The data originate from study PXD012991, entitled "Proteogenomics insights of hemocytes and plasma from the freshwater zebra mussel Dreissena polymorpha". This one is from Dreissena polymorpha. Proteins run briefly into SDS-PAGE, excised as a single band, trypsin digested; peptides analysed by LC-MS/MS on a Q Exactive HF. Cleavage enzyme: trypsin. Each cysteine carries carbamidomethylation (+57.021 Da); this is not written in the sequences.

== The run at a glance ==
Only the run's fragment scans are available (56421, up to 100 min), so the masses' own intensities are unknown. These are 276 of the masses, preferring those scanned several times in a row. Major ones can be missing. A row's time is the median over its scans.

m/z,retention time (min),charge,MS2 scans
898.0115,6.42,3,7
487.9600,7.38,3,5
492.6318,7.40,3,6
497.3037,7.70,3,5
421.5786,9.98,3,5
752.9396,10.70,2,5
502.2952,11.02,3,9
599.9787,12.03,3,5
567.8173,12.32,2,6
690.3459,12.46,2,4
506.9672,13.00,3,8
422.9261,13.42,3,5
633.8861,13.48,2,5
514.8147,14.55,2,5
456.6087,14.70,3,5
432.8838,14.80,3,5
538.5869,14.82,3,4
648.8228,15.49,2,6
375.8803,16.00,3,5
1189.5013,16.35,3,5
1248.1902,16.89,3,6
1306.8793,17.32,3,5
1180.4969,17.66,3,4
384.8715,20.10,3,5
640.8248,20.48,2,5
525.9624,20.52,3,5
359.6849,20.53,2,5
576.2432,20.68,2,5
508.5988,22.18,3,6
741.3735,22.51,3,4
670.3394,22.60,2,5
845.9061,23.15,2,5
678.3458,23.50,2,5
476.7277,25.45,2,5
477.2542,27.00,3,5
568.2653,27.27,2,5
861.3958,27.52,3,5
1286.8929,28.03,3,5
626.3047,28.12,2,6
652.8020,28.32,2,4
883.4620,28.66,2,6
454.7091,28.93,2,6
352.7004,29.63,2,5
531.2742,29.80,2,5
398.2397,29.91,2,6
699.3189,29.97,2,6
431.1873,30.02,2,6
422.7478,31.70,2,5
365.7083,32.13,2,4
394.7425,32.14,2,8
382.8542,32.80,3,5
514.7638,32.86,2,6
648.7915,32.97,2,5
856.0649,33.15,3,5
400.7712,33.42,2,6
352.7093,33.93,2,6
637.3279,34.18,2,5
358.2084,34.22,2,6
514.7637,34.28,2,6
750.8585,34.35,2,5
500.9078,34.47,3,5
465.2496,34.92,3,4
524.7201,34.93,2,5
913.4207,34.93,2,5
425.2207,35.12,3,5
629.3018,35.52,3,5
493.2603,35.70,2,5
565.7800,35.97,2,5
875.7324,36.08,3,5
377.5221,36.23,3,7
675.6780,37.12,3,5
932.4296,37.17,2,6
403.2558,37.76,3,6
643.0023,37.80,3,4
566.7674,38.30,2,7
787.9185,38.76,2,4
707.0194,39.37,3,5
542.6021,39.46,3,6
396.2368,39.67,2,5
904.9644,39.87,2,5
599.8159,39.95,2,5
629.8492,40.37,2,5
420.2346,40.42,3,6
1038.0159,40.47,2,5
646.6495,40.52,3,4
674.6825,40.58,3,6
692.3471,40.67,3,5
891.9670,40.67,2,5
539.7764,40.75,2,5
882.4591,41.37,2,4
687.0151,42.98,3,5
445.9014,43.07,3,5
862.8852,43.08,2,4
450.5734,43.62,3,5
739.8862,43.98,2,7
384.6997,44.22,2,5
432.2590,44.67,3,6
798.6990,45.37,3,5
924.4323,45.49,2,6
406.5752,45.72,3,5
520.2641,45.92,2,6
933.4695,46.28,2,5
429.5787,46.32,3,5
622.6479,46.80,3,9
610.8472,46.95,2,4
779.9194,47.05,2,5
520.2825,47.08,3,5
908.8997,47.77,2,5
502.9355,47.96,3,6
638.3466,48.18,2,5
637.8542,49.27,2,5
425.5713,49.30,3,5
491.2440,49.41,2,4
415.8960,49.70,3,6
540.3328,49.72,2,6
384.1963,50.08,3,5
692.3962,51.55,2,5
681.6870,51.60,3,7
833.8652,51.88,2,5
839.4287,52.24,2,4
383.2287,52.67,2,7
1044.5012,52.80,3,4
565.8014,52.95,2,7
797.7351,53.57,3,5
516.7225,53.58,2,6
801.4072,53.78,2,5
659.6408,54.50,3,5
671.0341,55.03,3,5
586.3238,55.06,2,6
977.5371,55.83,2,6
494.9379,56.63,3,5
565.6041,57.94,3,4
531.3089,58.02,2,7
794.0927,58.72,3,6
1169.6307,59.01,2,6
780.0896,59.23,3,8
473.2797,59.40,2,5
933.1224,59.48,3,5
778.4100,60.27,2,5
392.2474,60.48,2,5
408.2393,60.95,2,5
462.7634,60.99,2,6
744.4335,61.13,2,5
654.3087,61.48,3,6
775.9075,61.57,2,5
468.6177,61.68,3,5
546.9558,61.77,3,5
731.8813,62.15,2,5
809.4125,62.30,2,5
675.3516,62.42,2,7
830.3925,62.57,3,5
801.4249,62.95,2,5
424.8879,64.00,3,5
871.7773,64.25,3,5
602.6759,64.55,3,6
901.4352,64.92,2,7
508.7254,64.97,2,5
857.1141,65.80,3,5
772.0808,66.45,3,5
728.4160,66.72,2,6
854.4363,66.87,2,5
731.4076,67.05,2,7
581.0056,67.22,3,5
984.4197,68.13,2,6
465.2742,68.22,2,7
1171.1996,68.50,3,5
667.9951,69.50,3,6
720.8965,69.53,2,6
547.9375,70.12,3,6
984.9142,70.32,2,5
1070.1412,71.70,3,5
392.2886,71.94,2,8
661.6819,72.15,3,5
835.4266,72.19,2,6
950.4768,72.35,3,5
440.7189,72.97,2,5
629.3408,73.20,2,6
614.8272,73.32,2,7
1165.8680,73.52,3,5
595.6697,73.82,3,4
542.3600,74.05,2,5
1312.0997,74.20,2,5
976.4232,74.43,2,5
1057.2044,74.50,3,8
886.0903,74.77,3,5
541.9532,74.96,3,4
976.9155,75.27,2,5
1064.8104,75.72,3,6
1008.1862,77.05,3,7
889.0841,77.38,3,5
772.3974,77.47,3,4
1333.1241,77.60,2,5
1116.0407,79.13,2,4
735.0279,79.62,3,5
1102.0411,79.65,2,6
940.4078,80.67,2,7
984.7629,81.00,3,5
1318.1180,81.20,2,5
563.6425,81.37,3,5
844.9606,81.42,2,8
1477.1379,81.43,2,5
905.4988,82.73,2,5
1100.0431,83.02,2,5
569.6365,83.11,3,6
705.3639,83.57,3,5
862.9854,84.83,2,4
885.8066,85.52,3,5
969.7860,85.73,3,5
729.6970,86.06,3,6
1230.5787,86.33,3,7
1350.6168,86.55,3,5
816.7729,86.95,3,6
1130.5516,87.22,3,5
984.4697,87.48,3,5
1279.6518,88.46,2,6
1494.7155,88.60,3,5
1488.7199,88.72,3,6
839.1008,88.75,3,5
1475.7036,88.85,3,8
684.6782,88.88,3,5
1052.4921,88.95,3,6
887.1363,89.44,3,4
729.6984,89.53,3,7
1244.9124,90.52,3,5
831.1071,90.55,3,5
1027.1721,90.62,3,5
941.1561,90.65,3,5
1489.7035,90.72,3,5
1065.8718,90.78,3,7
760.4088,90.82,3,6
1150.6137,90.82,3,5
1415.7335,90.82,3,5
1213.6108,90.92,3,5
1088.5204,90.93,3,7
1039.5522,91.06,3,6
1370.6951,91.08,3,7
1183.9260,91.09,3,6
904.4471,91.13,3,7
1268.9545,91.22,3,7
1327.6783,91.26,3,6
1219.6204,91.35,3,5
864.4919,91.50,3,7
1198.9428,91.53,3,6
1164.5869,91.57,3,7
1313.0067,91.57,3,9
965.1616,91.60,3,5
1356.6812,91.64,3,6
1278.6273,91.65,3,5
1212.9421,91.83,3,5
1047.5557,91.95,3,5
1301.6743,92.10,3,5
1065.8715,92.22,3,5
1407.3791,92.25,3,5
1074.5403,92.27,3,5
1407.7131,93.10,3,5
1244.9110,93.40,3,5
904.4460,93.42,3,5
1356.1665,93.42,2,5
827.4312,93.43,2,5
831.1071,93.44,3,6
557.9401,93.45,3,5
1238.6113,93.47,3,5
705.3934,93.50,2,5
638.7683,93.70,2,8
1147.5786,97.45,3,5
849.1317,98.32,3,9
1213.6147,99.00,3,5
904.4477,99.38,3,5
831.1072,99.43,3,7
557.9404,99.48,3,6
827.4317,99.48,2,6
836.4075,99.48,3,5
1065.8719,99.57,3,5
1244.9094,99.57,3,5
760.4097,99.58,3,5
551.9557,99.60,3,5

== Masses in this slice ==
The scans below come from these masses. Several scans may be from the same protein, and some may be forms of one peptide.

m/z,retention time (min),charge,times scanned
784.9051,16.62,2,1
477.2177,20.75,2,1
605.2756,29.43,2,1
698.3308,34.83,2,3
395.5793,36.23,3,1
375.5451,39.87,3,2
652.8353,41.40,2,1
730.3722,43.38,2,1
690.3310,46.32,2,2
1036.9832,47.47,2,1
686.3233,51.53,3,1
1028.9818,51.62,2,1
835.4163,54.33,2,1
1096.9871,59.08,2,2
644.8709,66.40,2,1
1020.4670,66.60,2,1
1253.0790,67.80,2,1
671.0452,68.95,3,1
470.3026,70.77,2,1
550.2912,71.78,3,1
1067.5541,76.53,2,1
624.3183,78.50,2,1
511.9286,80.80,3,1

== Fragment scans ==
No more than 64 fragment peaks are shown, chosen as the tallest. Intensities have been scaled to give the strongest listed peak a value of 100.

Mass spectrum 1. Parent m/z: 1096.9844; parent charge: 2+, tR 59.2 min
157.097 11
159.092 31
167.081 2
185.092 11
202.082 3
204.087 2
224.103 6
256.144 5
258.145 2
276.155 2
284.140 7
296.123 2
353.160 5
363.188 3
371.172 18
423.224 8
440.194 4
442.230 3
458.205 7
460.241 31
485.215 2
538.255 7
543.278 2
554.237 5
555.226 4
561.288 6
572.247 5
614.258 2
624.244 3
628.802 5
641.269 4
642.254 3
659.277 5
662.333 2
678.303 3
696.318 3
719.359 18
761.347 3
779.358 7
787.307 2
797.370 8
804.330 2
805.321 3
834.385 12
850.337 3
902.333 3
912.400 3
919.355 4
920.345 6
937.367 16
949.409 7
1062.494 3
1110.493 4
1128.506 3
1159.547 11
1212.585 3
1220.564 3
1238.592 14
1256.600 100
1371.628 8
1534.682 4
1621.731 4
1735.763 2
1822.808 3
Shortlist:
- SPWSNSYDPPLDDGTTPSEK	99%
Protein: F-actin-capping protein subunit beta (DPMN_120165, A0A9D4GMS8)
Fragment matches: a2 = 157.097, immonium W = 159.092, b2-H2O = 167.081, b2 = 185.092, int SN = 202.082, int PW-CO = 256.144, y2-H2O = 258.145, y2 = 276.155, int PW = 284.140, b3-H2O = 353.160, y3 = 363.188, b3 = 371.172, int DPPL = 423.224, b4-H2O = 440.194, y4-H2O = 442.230, b4 = 458.205, y4 = 460.241, int PWSN = 485.215, y5-H2O = 543.278, b5-H2O = 554.237, b5-NH3 = 555.226, y5 = 561.288, b5 = 572.247, y12^2 = 628.802, b6-H2O = 641.269, b6-NH3 = 642.254, b6 = 659.277, y6 = 662.333, y7 = 719.359, b7-H2O = 804.330, b7-NH3 = 805.321, y8 = 834.385, b8-H2O = 919.355, b8-NH3 = 920.345, b8 = 937.367, y9 = 949.409, y10 = 1062.494, y11 = 1159.547, y12-H2O = 1238.592, y12 = 1256.600, y13 = 1371.628, y14 = 1534.682, y15 = 1621.731, y16 = 1735.763, y17 = 1822.808

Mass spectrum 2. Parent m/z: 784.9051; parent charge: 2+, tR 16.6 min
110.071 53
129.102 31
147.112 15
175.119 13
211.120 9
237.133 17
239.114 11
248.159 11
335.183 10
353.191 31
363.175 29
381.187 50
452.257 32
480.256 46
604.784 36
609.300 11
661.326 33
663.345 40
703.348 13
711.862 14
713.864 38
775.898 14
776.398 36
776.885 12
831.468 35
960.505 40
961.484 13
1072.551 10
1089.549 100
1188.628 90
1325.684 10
Shortlist:
- AATHVEEGREQLTK	99%
Protein: t-SNARE coiled-coil homology domain-containing protein (DPMN_006300, A0A9D4MV06)
Fragment matches: immonium H = 110.071, y1-H2O = 129.102, y1 = 147.112, int TH-CO = 211.120, int HV = 237.133, int TH = 239.114, y2 = 248.159, a4 = 353.191, b4-H2O = 363.175, b4 = 381.187, a5 = 452.257, b5 = 480.256, b11^2 = 604.784, b6 = 609.300, b12^2 = 661.326, y11^2 = 663.345, b13-NH3^2 = 703.348, b13^2 = 711.862, y12^2 = 713.864, p-H2O^2 = 775.898, p-NH3^2 = 776.398, y7 = 831.468, y8 = 960.505, y9 = 1089.549, y10 = 1188.628, y11 = 1325.684

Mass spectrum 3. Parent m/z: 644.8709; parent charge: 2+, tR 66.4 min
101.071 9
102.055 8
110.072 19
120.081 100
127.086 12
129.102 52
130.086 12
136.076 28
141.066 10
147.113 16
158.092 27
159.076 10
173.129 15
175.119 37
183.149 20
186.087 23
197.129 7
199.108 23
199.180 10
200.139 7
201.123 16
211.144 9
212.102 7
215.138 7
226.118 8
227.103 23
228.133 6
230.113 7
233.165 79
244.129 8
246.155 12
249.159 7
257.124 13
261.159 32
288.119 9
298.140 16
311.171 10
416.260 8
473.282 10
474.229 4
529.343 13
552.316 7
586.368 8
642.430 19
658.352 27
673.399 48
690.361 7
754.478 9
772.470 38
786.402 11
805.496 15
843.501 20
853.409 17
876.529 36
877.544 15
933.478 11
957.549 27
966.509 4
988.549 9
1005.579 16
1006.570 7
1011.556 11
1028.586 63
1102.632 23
Shortlist:
- FIANAVSLAINR	99%
Protein: Proteasome subunit beta (DPMN_124195, A0A9D4GT30)
Fragment matches: immonium F = 120.081, y1-NH3 = 158.092, int SL-CO = 173.129, y1 = 175.119, int AN = 186.087, int IN-CO = 200.139, int SL = 201.123, int IN = 228.133, a2 = 233.165, int ANA = 257.124, b2 = 261.159, y4 = 473.282, y5 = 586.368, y6 = 673.399, y7 = 772.470, y8 = 843.501, y9 = 957.549, y10-NH3 = 1011.556, y10 = 1028.586

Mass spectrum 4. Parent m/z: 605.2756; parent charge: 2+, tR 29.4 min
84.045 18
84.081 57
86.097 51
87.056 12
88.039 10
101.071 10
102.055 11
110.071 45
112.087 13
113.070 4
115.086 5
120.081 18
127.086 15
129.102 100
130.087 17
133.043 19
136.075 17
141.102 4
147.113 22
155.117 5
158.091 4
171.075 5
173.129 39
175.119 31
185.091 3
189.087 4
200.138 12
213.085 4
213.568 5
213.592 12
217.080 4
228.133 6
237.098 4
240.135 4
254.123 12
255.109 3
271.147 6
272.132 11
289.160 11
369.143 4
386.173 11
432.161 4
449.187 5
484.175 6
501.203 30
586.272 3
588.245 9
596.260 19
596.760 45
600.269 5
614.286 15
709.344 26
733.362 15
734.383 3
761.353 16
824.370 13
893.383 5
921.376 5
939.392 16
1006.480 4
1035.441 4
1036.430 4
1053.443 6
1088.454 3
Shortlist:
- NRDDIFCNR	99%
Protein: Suppressor of G2 allele of SKP1 (DPMN_103865, A0A9D4H8V2)
Fragment matches: immonium L/I = 86.097, a1 = 87.056, immonium D = 88.039, immonium R-NH3 = 112.087, immonium F = 120.081, immonium C(cam) = 133.043, y1-NH3 = 158.091, y1 = 175.119, b2-NH3 = 254.123, b2 = 271.147, y2-NH3 = 272.132, y2 = 289.160, b3-NH3 = 369.143, b3 = 386.173, y3-NH3 = 432.161, y3 = 449.187, b4-NH3 = 484.175, b4 = 501.203, y4 = 596.260, p-NH3^2 = 596.760, b5 = 614.286, y5 = 709.344, a6 = 733.362, b6 = 761.353, y6 = 824.370, a7 = 893.383, b7 = 921.376, y7 = 939.392, b8 = 1035.441

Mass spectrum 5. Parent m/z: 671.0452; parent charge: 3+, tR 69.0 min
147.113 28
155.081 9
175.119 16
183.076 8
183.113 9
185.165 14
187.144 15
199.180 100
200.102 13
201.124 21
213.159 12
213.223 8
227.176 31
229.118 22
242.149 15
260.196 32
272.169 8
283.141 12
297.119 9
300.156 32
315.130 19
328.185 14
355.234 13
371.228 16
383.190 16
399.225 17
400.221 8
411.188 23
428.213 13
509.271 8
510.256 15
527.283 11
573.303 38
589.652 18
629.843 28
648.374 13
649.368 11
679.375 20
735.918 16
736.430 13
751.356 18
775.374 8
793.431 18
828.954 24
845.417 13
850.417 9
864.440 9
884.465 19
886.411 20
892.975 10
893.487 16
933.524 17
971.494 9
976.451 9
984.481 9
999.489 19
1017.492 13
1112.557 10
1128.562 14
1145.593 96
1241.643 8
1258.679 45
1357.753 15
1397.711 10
Shortlist:
- LLQADLVLPDREPYQLK	99%
Protein: Suppressor of G2 allele of SKP1 (DPMN_103865, A0A9D4H8V2)
Fragment matches: y1 = 147.113, int LV-CO = 185.165, a2 = 199.180, int QA = 200.102, int DL-CO = 201.124, int LV = 213.159, b2 = 227.176, int DL = 229.118, int LQ = 242.149, y2 = 260.196, int ADL = 300.156, int QAD = 315.130, int DLV = 328.185, b3 = 355.234, y3-NH3 = 371.228, int ADLV = 399.225, int LQAD = 428.213, y9^2 = 573.303, y10^2 = 629.843, y5 = 648.374, y11^2 = 679.375, y12^2 = 735.918, b7-NH3 = 736.430, y13^2 = 793.431, y14^2 = 828.954, y15-NH3^2 = 884.465, y15^2 = 892.975, y7 = 933.524, y9-NH3 = 1128.562, y9 = 1145.593, y10-NH3 = 1241.643, y10 = 1258.679, y11 = 1357.753

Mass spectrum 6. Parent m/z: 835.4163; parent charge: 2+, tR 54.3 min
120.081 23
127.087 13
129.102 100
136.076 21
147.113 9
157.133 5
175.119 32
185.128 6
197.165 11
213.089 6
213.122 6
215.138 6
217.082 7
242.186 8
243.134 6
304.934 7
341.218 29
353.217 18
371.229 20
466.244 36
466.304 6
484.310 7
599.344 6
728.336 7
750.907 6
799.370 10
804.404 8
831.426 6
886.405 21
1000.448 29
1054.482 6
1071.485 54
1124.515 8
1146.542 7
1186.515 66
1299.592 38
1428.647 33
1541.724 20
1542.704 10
Shortlist:
- KLEIDANSAFDQYR	99%
Protein: F-actin-capping protein subunit beta (DPMN_120165, A0A9D4GMS8)
Fragment matches: immonium F = 120.081, immonium Y = 136.076, y1 = 175.119, int LE-CO = 215.138, b2 = 242.186, int LE = 243.134, b3-H2O = 353.217, b3 = 371.229, y3 = 466.244, b4-H2O = 466.304, b4 = 484.310, b5 = 599.344, y5 = 728.336, y6 = 799.370, y7 = 886.405, y8 = 1000.448, y9 = 1071.485, y10 = 1186.515, y11 = 1299.592, y12 = 1428.647, y13 = 1541.724

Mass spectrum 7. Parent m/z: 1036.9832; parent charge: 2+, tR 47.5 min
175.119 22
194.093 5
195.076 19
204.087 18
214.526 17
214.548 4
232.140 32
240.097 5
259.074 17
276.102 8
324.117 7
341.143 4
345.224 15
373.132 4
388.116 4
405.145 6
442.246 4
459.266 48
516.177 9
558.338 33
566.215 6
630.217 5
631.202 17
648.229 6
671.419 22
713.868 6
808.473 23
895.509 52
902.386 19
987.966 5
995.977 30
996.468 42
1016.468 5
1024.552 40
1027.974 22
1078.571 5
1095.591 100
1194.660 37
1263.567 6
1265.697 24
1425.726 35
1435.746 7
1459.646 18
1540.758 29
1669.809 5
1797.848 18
Shortlist:
- QM(+15.99)EQDCAVAESHLVNIGR	99%
Protein: F-actin-capping protein subunit beta (DPMN_120165, A0A9D4GMS8)
Fragment matches: y1 = 175.119, y2 = 232.140, b2-NH3 = 259.074, b2 = 276.102, b3-CH4SO = 341.143, y3 = 345.224, int EQD = 373.132, b3-NH3 = 388.116, b3 = 405.145, y4-NH3 = 442.246, y4 = 459.266, b4-NH3 = 516.177, y5 = 558.338, b5-H2O = 630.217, b5-NH3 = 631.202, b5 = 648.229, y6 = 671.419, y7 = 808.473, y8 = 895.509, y9 = 1024.552, p-H2O^2 = 1027.974, y10-NH3 = 1078.571, y10 = 1095.591, y11 = 1194.660, y12 = 1265.697, y13 = 1425.726, y14 = 1540.758, y16 = 1797.848

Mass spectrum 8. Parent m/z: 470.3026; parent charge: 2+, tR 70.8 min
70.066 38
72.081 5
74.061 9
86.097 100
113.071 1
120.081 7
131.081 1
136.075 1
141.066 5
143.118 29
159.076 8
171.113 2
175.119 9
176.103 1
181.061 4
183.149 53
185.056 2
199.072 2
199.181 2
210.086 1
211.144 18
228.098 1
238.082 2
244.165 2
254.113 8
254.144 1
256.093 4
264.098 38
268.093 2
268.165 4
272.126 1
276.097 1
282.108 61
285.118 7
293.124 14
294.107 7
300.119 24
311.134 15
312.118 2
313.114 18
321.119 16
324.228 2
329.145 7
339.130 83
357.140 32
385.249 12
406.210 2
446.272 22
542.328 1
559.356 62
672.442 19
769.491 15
Shortlist:
- GLPILGTLR	80%
Protein: Uncharacterized protein (DPMN_062442, A0A9D4C8T1), if the peptide is right
Fragment matches: immonium P = 70.066, immonium T = 74.061, immonium L/I = 86.097, int GT-CO = 131.081, int GT-H2O = 141.066, a2 = 143.118, int GT = 159.076, b2 = 171.113, y1 = 175.119, int LP-CO = 183.149, int LP = 211.144, b3 = 268.165, int LPI = 324.228, y7^2 = 385.249, y4 = 446.272, y5-NH3 = 542.328, y5 = 559.356, y6 = 672.442, y7 = 769.491

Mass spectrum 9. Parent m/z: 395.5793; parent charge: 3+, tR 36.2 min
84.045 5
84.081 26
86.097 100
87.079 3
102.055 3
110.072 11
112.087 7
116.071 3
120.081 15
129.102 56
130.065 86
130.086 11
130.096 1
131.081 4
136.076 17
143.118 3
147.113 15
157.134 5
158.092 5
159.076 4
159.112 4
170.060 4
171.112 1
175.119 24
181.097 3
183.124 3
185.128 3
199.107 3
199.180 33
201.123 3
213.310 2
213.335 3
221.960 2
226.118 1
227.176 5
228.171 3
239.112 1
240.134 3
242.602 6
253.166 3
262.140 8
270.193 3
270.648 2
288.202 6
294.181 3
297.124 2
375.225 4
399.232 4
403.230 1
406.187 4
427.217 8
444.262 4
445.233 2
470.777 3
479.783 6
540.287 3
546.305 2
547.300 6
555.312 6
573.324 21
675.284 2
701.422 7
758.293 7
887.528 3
Shortlist:
- LIASVKPTLDK	99%
Protein: Cytochrome c oxidase subunit 5A, mitochondrial (DPMN_114715, A0A9D4KLI5)
Fragment matches: immonium K-NH3 = 84.081, immonium L/I = 86.097, y1-H2O = 129.102, y1-NH3 = 130.086, y1 = 147.113, a2 = 199.180, b2 = 227.176, y2 = 262.140, y3 = 375.225, int PTLD = 427.217, y8^2 = 444.262, y9-H2O^2 = 470.777, y9^2 = 479.783, y5-H2O = 555.312, y5 = 573.324, y6 = 701.422, y8 = 887.528

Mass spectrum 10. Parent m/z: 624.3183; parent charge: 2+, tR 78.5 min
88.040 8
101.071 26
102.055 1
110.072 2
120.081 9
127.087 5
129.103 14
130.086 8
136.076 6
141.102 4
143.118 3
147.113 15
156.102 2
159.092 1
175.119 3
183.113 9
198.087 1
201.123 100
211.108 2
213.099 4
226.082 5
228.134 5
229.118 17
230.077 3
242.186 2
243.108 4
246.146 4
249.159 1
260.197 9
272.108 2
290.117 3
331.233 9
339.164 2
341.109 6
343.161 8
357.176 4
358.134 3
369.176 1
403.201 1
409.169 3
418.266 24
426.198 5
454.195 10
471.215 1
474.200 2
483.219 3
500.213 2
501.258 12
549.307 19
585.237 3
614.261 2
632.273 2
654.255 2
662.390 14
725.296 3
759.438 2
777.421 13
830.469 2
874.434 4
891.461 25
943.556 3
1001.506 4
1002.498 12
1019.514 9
Shortlist:
- DLQNDLMSALK	99%
Protein: F-actin-capping protein subunit beta (DPMN_120165, A0A9D4GMS8)
Fragment matches: a1 = 88.040, immonium Q = 101.071, y1-H2O = 129.103, y1-NH3 = 130.086, y1 = 147.113, a2 = 201.123, b2-H2O = 211.108, b2 = 229.118, int ND = 230.077, y2-H2O = 242.186, int QN = 243.108, y2 = 260.197, int MSA-H2O = 272.108, int MSA = 290.117, y3 = 331.233, b3-H2O = 339.164, int NDL = 343.161, b3 = 357.176, int QND = 358.134, int LMSA = 403.201, y4 = 418.266, b4-NH3 = 454.195, b4 = 471.215, int NDLM = 474.200, y9-H2O^2 = 501.258, y5 = 549.307, y6 = 662.390, y7 = 777.421, y8-NH3 = 874.434, y8 = 891.461, y9-H2O = 1001.506, y9-NH3 = 1002.498, y9 = 1019.514

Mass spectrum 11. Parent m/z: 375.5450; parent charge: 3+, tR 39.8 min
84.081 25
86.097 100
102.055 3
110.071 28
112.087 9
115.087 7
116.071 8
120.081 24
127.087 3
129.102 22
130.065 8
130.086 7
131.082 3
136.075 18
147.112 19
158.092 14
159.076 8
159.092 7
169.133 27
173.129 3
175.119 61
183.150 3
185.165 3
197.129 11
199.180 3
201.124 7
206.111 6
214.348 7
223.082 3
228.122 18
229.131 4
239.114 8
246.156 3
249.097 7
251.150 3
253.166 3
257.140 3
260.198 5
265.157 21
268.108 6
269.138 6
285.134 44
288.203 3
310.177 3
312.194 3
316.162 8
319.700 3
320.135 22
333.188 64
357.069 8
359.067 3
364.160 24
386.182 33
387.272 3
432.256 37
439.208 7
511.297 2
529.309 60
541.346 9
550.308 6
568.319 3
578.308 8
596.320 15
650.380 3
Shortlist:
- FHTPLPVSAR	99%
Protein: Cytochrome P450 (DPMN_191085, A0A9D3Y1S4)
Fragment matches: immonium L/I = 86.097, immonium H = 110.071, immonium R-NH3 = 112.087, immonium F = 120.081, int SA-CO = 131.082, y1-NH3 = 158.092, int SA = 159.076, int PV-CO = 169.133, y1 = 175.119, int PV = 197.129, y2-NH3 = 229.131, int HT = 239.114, y2 = 246.156, a2 = 257.140, y5^2 = 265.157, b2 = 285.134, int TPL = 312.194, y3-NH3 = 316.162, y3 = 333.188, b3 = 386.182, y4 = 432.256, y5-H2O = 511.297, y5 = 529.309, b5-H2O = 578.308, b5 = 596.320

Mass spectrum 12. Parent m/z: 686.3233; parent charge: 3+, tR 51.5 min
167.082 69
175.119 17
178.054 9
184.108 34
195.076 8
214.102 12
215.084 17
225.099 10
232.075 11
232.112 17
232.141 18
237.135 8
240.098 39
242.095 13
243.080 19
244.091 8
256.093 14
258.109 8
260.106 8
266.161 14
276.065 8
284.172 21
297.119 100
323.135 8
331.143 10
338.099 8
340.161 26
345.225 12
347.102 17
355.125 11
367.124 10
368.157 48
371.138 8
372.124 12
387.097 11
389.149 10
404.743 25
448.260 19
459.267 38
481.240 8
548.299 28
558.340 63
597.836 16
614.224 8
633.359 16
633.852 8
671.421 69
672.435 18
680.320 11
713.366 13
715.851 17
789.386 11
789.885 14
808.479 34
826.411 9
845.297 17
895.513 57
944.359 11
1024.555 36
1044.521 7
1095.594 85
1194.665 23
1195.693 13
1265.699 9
Compared with scan 7, the neutral mass is about 16.00 Da lighter. Shared peaks include that scan's y5, y6, y7, y8, y9, y10, y11 and y12. Shifted by that mass: that scan's b2 to 260.106, b3 to 389.149.
Shortlist:
- QMEQDCAVAESHLVNIGR	99%
Protein: F-actin-capping protein subunit beta (DPMN_120165, A0A9D4GMS8)
Fragment matches: y1 = 175.119, int SH = 225.099, int CA = 232.075, a2 = 232.112, y2 = 232.141, int EQ-H2O = 240.098, b2-H2O = 242.095, b2-NH3 = 243.080, int QD = 244.091, int EQ = 258.109, b2 = 260.106, int DC = 276.065, int CAV = 331.143, y3 = 345.225, int DCA = 347.102, b3-H2O = 371.138, b3-NH3 = 372.124, b3 = 389.149, y7^2 = 404.743, y8^2 = 448.260, y4 = 459.267, y10^2 = 548.299, y5 = 558.340, y11^2 = 597.836, b5-H2O = 614.224, y12^2 = 633.359, y6 = 671.421, p-H2O^3 = 680.320, y13^2 = 713.366, y7 = 808.479, b7-H2O = 845.297, y8 = 895.513, b8-H2O = 944.359, y9 = 1024.555, y10 = 1095.594, y11 = 1194.665, y12 = 1265.699

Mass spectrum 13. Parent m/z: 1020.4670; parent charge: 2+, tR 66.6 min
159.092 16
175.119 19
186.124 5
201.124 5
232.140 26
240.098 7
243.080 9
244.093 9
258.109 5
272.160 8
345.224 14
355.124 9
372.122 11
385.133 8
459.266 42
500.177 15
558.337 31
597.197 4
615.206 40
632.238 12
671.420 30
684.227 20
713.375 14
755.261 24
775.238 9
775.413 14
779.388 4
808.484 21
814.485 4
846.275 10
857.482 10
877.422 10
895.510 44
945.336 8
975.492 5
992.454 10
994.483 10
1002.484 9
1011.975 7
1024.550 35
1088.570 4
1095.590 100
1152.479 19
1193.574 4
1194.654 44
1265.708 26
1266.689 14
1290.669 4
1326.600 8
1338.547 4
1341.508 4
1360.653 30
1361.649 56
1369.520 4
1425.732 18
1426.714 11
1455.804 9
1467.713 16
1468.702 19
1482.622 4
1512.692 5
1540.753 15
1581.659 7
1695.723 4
Against scan 12, this peptide measures about 17.03 Da lighter. The peaks in common include that scan's y6, y7, y8, y9, y10, y11, y12 and y13^2. Moved by the same mass: scan 12's b2 to 243.080, b3 to 372.122.
Shortlist:
- (-17.03)-QMEQDCAVAESHLVNIGR	99%
Protein: F-actin-capping protein subunit beta (DPMN_120165, A0A9D4GMS8)
Fragment matches: y1 = 175.119, y2 = 232.140, int EQ-H2O = 240.098, b2 = 243.080, int QD = 244.093, int EQ = 258.109, y3 = 345.224, b3 = 372.122, y4 = 459.266, b4 = 500.177, y5 = 558.337, b5-H2O = 597.197, b5 = 615.206, y6 = 671.420, y13^2 = 713.375, b6 = 775.238, y7 = 808.484, b7 = 846.275, y8 = 895.510, b8 = 945.336, y9 = 1024.550, y10 = 1095.590, y11 = 1194.654, y12 = 1265.708, b12 = 1369.520, y13 = 1425.732, y14 = 1540.753, b14 = 1581.659, b15 = 1695.723

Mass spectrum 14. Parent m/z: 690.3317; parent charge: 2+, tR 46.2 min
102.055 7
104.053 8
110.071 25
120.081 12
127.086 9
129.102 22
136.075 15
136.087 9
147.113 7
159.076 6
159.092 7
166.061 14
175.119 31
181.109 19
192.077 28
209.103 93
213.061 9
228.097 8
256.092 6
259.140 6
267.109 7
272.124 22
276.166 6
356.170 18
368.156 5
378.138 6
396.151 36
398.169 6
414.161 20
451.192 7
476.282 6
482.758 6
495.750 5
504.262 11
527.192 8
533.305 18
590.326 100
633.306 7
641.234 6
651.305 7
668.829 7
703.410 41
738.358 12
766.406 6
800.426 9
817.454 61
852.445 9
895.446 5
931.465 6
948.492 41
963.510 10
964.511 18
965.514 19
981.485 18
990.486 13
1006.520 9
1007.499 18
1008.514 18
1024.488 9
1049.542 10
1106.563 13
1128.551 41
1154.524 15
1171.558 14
Shortlist:
- EGSGTMNLGGSLTR	99%
Protein: F-actin-capping protein subunit beta (DPMN_120165, A0A9D4GMS8)
Fragment matches: a1 = 102.055, immonium M = 104.053, a2 = 159.076, y1 = 175.119, b3-H2O = 256.092, y2-NH3 = 259.140, y2 = 276.166, b5-H2O = 414.161, y4 = 476.282, y5 = 533.305, y6 = 590.326, y7 = 703.410, y8-NH3 = 800.426, y8 = 817.454, y9-NH3 = 931.465, y9 = 948.492, y10 = 1049.542, y11 = 1106.563

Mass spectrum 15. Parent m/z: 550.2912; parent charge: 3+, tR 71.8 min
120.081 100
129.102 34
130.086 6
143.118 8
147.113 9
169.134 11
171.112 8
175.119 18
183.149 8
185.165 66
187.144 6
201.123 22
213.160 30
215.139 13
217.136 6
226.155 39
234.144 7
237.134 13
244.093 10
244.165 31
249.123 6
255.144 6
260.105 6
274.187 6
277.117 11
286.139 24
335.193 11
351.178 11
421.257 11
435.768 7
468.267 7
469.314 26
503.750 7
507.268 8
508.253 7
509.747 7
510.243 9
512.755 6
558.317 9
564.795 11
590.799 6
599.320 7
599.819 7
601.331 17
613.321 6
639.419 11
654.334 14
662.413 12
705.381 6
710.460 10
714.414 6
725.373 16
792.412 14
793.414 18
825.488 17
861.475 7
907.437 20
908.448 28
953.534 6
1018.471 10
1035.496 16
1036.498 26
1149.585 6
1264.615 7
Shortlist:
- QKKDLQN(+0.98)DLM(+15.99)SALK	75%
- QKKDLQ(+0.98)NDLM(+15.99)SALK	5%
Positional isomers that this scan does not fully resolve.
Protein: F-actin-capping protein subunit beta (DPMN_120165, A0A9D4GMS8), if the peptide is right
Fragment matches, assuming the first: b2-H2O^2 = 120.081, y1-H2O = 129.102, y1-NH3 = 130.086, y1 = 147.113, y4-NH3^2 = 201.123, y9-H2O^2 = 509.747, y9-NH3^2 = 510.243, y7 = 793.414, y8 = 908.448, y9 = 1036.498, y10 = 1149.585, y11 = 1264.615

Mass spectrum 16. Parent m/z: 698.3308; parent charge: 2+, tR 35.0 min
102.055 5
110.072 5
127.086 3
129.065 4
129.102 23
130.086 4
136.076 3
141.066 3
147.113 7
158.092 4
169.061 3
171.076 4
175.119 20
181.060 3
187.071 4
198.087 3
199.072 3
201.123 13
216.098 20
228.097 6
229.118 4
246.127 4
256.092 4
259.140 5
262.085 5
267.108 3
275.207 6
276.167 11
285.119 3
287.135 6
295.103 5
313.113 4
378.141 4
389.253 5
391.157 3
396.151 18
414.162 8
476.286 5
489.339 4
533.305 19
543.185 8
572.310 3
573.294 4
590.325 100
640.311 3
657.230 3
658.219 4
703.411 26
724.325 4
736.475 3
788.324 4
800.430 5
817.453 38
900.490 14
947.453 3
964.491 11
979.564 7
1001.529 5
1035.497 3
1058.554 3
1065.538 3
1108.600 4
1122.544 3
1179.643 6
Against scan 14, the neutral mass is about 16.00 Da heavier. Shared peaks include that scan's y1, y2, y4, y5, y6, y7 and y8. Shifted by that mass: that scan's y9 to 964.491, y10 to 1065.538.
Shortlist:
- EGSGTM(+15.99)NLGGSLTR	99%
Protein: F-actin-capping protein subunit beta (DPMN_120165, A0A9D4GMS8)
Fragment matches: a1 = 102.055, y1-NH3 = 158.092, b2-H2O = 169.061, y1 = 175.119, b2 = 187.071, int SL = 201.123, b3-H2O = 256.092, y2-NH3 = 259.140, int M(+15.99)N = 262.085, y2 = 276.167, b4-H2O = 313.113, y3 = 389.253, b5-H2O = 414.162, y4 = 476.286, y5 = 533.305, y6-H2O = 572.310, y6-NH3 = 573.294, y6 = 590.325, y7 = 703.411, b8-H2O = 788.324, y8-NH3 = 800.430, y8 = 817.453, y9-CH4SO = 900.490, y9-NH3 = 947.453, y9 = 964.491, y11-CH4SO = 1058.554, y10 = 1065.538

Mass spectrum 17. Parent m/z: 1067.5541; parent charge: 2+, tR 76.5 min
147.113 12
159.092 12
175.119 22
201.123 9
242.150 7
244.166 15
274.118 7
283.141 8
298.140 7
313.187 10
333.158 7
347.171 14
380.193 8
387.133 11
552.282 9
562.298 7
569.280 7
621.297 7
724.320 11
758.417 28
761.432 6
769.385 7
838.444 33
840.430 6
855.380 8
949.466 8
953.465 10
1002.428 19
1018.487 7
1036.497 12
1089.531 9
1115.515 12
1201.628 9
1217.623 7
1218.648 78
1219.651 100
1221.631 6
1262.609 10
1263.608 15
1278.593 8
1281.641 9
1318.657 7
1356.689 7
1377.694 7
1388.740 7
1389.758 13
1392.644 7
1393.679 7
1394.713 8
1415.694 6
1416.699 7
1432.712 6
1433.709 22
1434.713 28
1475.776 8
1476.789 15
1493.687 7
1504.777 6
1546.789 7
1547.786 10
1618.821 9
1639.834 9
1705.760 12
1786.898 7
Shortlist:
- FAQFYSGIPYTVPVSSVNR as its M+2 isotope	90%
Protein: Uncharacterized protein (DPMN_062442, A0A9D4C8T1)
Fragment matches: y1 = 175.119, b3 = 347.171, y5 = 562.298, y7 = 758.417, y11-NH3 = 1201.628, y11 = 1218.648, y11 iso1 = 1219.651, y13 = 1388.740, y14 = 1475.776, y14 iso1 = 1476.789, b15-H2O = 1639.834

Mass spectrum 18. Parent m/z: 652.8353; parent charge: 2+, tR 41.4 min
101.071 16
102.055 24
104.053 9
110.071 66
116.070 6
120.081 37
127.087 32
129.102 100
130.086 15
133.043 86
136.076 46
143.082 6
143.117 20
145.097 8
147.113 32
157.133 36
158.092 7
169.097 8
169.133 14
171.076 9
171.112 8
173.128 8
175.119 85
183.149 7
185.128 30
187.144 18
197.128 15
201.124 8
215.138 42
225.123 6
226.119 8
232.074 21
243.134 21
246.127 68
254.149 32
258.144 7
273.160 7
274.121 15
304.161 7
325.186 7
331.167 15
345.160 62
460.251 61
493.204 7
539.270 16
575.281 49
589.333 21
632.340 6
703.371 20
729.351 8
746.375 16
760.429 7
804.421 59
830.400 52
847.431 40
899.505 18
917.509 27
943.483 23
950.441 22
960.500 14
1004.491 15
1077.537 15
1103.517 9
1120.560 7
Shortlist:
- LACITK(+43.01)DGVER	90%
Protein: Proteasome subunit beta (DPMN_124195, A0A9D4GT30)
Fragment matches: immonium E = 102.055, immonium C(cam) = 133.043, a2 = 157.133, y1-NH3 = 158.092, y1 = 175.119, b2 = 185.128, y2 = 304.161, b3 = 345.160, y4 = 460.251, y5 = 575.281, y6-NH3 = 729.351, y6 = 746.375, y7-NH3 = 830.400, y7 = 847.431, y8-NH3 = 943.483, y8 = 960.500, y9-NH3 = 1103.517, y9 = 1120.560

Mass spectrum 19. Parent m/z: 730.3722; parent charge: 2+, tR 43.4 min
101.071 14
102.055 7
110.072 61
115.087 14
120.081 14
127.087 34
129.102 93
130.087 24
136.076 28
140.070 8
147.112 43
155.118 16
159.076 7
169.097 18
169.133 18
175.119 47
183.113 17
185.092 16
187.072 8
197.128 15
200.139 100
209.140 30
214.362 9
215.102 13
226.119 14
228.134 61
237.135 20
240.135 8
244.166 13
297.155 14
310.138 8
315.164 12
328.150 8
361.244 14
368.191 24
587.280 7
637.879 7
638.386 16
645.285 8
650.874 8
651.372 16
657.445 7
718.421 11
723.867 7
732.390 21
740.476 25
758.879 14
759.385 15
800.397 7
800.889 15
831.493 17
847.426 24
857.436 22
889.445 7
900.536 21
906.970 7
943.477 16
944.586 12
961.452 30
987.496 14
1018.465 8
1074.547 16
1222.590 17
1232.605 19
Shortlist:
- NISAINN(+0.98)GANTLEK	95%
Protein: t-SNARE coiled-coil homology domain-containing protein (DPMN_006300, A0A9D4MV06)
Fragment matches: immonium E = 102.055, y1-H2O = 129.102, y1-NH3 = 130.087, y1 = 147.112, a2 = 200.139, b2 = 228.134, b3-H2O = 297.155, b3 = 315.164, b4-H2O = 368.191, y7 = 732.390, y8 = 847.426, y9 = 961.452, y10 = 1074.547, y12 = 1232.605

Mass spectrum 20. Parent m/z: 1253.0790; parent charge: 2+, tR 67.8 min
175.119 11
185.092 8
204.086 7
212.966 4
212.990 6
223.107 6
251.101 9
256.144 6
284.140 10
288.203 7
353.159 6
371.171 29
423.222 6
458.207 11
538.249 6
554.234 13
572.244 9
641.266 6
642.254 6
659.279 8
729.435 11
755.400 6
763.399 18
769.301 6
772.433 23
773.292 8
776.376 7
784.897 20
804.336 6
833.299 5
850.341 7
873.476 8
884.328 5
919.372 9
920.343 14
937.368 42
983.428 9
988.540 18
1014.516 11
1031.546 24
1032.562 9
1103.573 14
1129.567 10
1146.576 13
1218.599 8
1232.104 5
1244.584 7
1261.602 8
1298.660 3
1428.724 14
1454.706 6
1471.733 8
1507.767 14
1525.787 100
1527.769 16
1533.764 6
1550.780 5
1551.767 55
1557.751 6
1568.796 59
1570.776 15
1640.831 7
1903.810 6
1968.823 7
Relative to scan 1, the neutral mass is about 312.19 Da heavier. Recurring here: scan 1's b2, b3, b4, b5, b6 and b8. Moved by the same mass: scan 1's y4 to 772.433 (y6 here), y5 to 873.476 (y7 here), y7 to 1031.546 (y9 here), y8 to 1146.576 (y10 here), y9 to 1261.602 (y11 here).
Shortlist:
- SPWSNSYDPPLDDGTTPSEK(+43.01)LR	80%
Protein: F-actin-capping protein subunit beta (DPMN_120165, A0A9D4GMS8), if the peptide is right
Fragment matches: y1 = 175.119, b2 = 185.092, int SY-CO = 223.107, int SY = 251.101, int PW-CO = 256.144, int PW = 284.140, y2 = 288.203, b3-H2O = 353.159, b3 = 371.171, int DPPL = 423.222, b4 = 458.207, int PPLDD = 538.249, b5-H2O = 554.234, b5 = 572.244, b6-H2O = 641.266, b6-NH3 = 642.254, b6 = 659.279, y6-NH3 = 755.400, y6 = 772.433, y14^2 = 784.897, b7-H2O = 804.336, y7 = 873.476, b8-NH3 = 920.343, b8 = 937.368, y9-NH3 = 1014.516, y9 = 1031.546, y10 = 1146.576, y11 = 1261.602, y13-NH3 = 1454.706, y13 = 1471.733, y14-H2O = 1550.780, y14-NH3 = 1551.767, y14 = 1568.796

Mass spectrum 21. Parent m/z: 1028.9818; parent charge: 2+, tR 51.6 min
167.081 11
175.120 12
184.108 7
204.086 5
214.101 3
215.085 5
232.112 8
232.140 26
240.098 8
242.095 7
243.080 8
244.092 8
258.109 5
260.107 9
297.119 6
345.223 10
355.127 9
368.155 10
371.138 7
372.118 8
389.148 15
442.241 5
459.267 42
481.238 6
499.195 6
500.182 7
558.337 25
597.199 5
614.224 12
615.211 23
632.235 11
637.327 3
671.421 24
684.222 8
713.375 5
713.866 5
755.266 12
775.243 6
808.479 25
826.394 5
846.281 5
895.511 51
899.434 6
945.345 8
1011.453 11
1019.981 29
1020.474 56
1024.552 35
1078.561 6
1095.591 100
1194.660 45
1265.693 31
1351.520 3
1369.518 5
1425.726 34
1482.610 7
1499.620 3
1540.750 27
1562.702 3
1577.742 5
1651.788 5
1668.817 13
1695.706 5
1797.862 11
Same neutral mass as scan 12, in a different charge state and at about the same time. Shared peaks include scan 12's y5, y6, y7, y8, y9, y10, y11 and y12.
Shortlist:
- QMEQDCAVAESHLVNIGR	99%
Protein: F-actin-capping protein subunit beta (DPMN_120165, A0A9D4GMS8)
Fragment matches: y1 = 175.120, a2 = 232.112, y2 = 232.140, int EQ-H2O = 240.098, b2-H2O = 242.095, b2-NH3 = 243.080, int QD = 244.092, int EQ = 258.109, b2 = 260.107, y3 = 345.223, b3-H2O = 371.138, b3 = 389.148, y4-NH3 = 442.241, y4 = 459.267, b4-H2O = 499.195, b4-NH3 = 500.182, y5 = 558.337, b5-H2O = 614.224, b5-NH3 = 615.211, b5 = 632.235, y6 = 671.421, b6-NH3 = 775.243, y7 = 808.479, y15-NH3^2 = 826.394, b7-NH3 = 846.281, y8 = 895.511, y16^2 = 899.434, b8-NH3 = 945.345, p-H2O^2 = 1019.981, p-NH3^2 = 1020.474, y9 = 1024.552, y10-NH3 = 1078.561, y10 = 1095.591, y11 = 1194.660, y12 = 1265.693, b12-NH3 = 1369.518, y13 = 1425.726, b13-NH3 = 1482.610, b13 = 1499.620, y14 = 1540.750, y15-NH3 = 1651.788, y15 = 1668.817, b15-NH3 = 1695.706, y16 = 1797.862

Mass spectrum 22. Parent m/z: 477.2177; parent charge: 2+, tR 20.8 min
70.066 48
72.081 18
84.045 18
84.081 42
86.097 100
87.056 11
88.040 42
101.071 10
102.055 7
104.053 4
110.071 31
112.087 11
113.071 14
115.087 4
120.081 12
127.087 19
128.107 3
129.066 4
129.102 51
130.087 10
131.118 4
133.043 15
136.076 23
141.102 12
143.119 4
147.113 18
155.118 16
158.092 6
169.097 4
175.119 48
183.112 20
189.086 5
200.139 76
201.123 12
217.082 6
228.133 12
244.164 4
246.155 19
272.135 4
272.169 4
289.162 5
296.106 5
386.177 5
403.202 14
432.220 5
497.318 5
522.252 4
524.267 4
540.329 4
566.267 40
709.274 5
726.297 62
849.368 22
Shortlist:
- NLCYNNR	98%
Protein: Proteasome subunit beta (DPMN_124195, A0A9D4GT30)
Fragment matches: immonium L/I = 86.097, a1 = 87.056, immonium R-NH3 = 112.087, immonium C(cam) = 133.043, immonium Y = 136.076, y1-NH3 = 158.092, y1 = 175.119, a2 = 200.139, b2 = 228.133, y2-NH3 = 272.135, y2 = 289.162, y3-NH3 = 386.177, y3 = 403.202, y4 = 566.267, y5-NH3 = 709.274, y5 = 726.297

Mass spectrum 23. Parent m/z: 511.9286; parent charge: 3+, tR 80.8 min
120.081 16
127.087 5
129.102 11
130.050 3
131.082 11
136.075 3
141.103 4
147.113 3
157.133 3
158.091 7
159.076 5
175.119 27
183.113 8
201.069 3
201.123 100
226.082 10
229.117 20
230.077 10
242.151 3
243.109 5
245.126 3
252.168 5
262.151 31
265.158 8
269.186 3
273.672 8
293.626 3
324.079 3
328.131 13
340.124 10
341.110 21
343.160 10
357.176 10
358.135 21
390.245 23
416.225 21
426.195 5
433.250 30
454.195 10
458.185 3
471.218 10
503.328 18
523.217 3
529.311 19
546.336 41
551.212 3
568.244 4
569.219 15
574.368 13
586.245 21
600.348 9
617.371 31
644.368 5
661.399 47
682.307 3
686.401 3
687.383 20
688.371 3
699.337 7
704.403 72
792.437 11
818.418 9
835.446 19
Relative to scan 10, the neutral mass is about 286.14 Da heavier. Shared peaks include that scan's b2, b3 and b4. Moved by the same mass: scan 10's y1 to 433.250 (y3 here), y2 to 546.336 (y4 here), y3 to 617.371 (y5 here), y4 to 704.403 (y6 here), y5 to 835.446 (y7 here).
Shortlist:
- DLQNDLMSALK(+43.01)SR	90%
Protein: F-actin-capping protein subunit beta (DPMN_120165, A0A9D4GMS8)
Fragment matches: int SA-CO = 131.082, y1-NH3 = 158.091, int SA = 159.076, y1 = 175.119, a2 = 201.123, b2 = 229.117, int ND = 230.077, int LQ = 242.151, int QN = 243.109, y2-NH3 = 245.126, y2 = 262.151, y4-NH3^2 = 265.158, y4^2 = 273.672, int NDL = 343.160, b3 = 357.176, int QND = 358.135, y3-NH3 = 416.225, y3 = 433.250, b4-NH3 = 454.195, b4 = 471.218, y4-NH3 = 529.311, y4 = 546.336, b5-NH3 = 569.219, b5 = 586.245, y5-NH3 = 600.348, y5 = 617.371, b6-NH3 = 682.307, y6-H2O = 686.401, y6-NH3 = 687.383, b6 = 699.337, y6 = 704.403, y7-NH3 = 818.418, y7 = 835.446

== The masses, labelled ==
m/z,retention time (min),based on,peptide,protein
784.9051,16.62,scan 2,AATHVEEGREQLTK,t-SNARE coiled-coil homology domain-containing protein (A0A9D4MV06)
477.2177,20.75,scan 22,NLCYNNR,Proteasome subunit beta (A0A9D4GT30)
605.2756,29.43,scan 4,NRDDIFCNR,Suppressor of G2 allele of SKP1 (A0A9D4H8V2)
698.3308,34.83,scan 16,EGSGTM(+15.99)NLGGSLTR,F-actin-capping protein subunit beta (A0A9D4GMS8)
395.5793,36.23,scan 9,LIASVKPTLDK,"Cytochrome c oxidase subunit 5A, mitochondrial (A0A9D4KLI5)"
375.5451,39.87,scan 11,FHTPLPVSAR,Cytochrome P450 (A0A9D3Y1S4)
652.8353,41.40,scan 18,LACITK(+43.01)DGVER,Proteasome subunit beta (A0A9D4GT30)
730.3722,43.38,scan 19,NISAINN(+0.98)GANTLEK,t-SNARE coiled-coil homology domain-containing protein (A0A9D4MV06)
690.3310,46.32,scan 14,EGSGTMNLGGSLTR,F-actin-capping protein subunit beta (A0A9D4GMS8)
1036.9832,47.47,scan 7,QM(+15.99)EQDCAVAESHLVNIGR,F-actin-capping protein subunit beta (A0A9D4GMS8)
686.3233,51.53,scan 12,QMEQDCAVAESHLVNIGR,F-actin-capping protein subunit beta (A0A9D4GMS8)
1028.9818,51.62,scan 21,QMEQDCAVAESHLVNIGR,F-actin-capping protein subunit beta (A0A9D4GMS8)
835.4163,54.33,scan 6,KLEIDANSAFDQYR,F-actin-capping protein subunit beta (A0A9D4GMS8)
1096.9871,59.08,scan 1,SPWSNSYDPPLDDGTTPSEK,F-actin-capping protein subunit beta (A0A9D4GMS8)
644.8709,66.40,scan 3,FIANAVSLAINR,Proteasome subunit beta (A0A9D4GT30)
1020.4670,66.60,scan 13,(-17.03)-QMEQDCAVAESHLVNIGR,F-actin-capping protein subunit beta (A0A9D4GMS8)
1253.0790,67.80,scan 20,SPWSNSYDPPLDDGTTPSEK(+43.01)LR (uncertain),"F-actin-capping protein subunit beta (A0A9D4GMS8), if the peptide is right"
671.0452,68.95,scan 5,LLQADLVLPDREPYQLK,Suppressor of G2 allele of SKP1 (A0A9D4H8V2)
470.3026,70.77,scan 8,GLPILGTLR (uncertain),"Uncharacterized protein (A0A9D4C8T1), if the peptide is right"
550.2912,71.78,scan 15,QKKDLQN(+0.98)DLM(+15.99)SALK (uncertain),"F-actin-capping protein subunit beta (A0A9D4GMS8), if the peptide is right"
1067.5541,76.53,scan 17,FAQFYSGIPYTVPVSSVNR as its M+2 isotope,Uncharacterized protein (A0A9D4C8T1)
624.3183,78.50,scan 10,DLQNDLMSALK,F-actin-capping protein subunit beta (A0A9D4GMS8)
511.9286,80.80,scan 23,DLQNDLMSALK(+43.01)SR,F-actin-capping protein subunit beta (A0A9D4GMS8)

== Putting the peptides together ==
- Scans 1, 6, 7, 10, 12, 13, 14, 16, 21 and 23: 6 peptides of F-actin-capping protein subunit beta (DPMN_120165, A0A9D4GMS8). These scans cover residues 73-92, 95-108, 182-213 and 255-267 of its 271 residues. Scans 15 and 20 may belong here too.
- Scans 2 and 19: 2 peptides of t-SNARE coiled-coil homology domain-containing protein (DPMN_006300, A0A9D4MV06). These scans cover residues 42-55 and 225-238 of its 274 residues.
- Scans 3, 18 and 22: 3 peptides of Proteasome subunit beta (DPMN_124195, A0A9D4GT30). These scans cover residues 119-125, 189-200 and 210-220 of its 235 residues.
- Scans 4 and 5: 2 peptides of Suppressor of G2 allele of SKP1 (DPMN_103865, A0A9D4H8V2). These scans cover residues 34-42 and 194-210 of its 357 residues.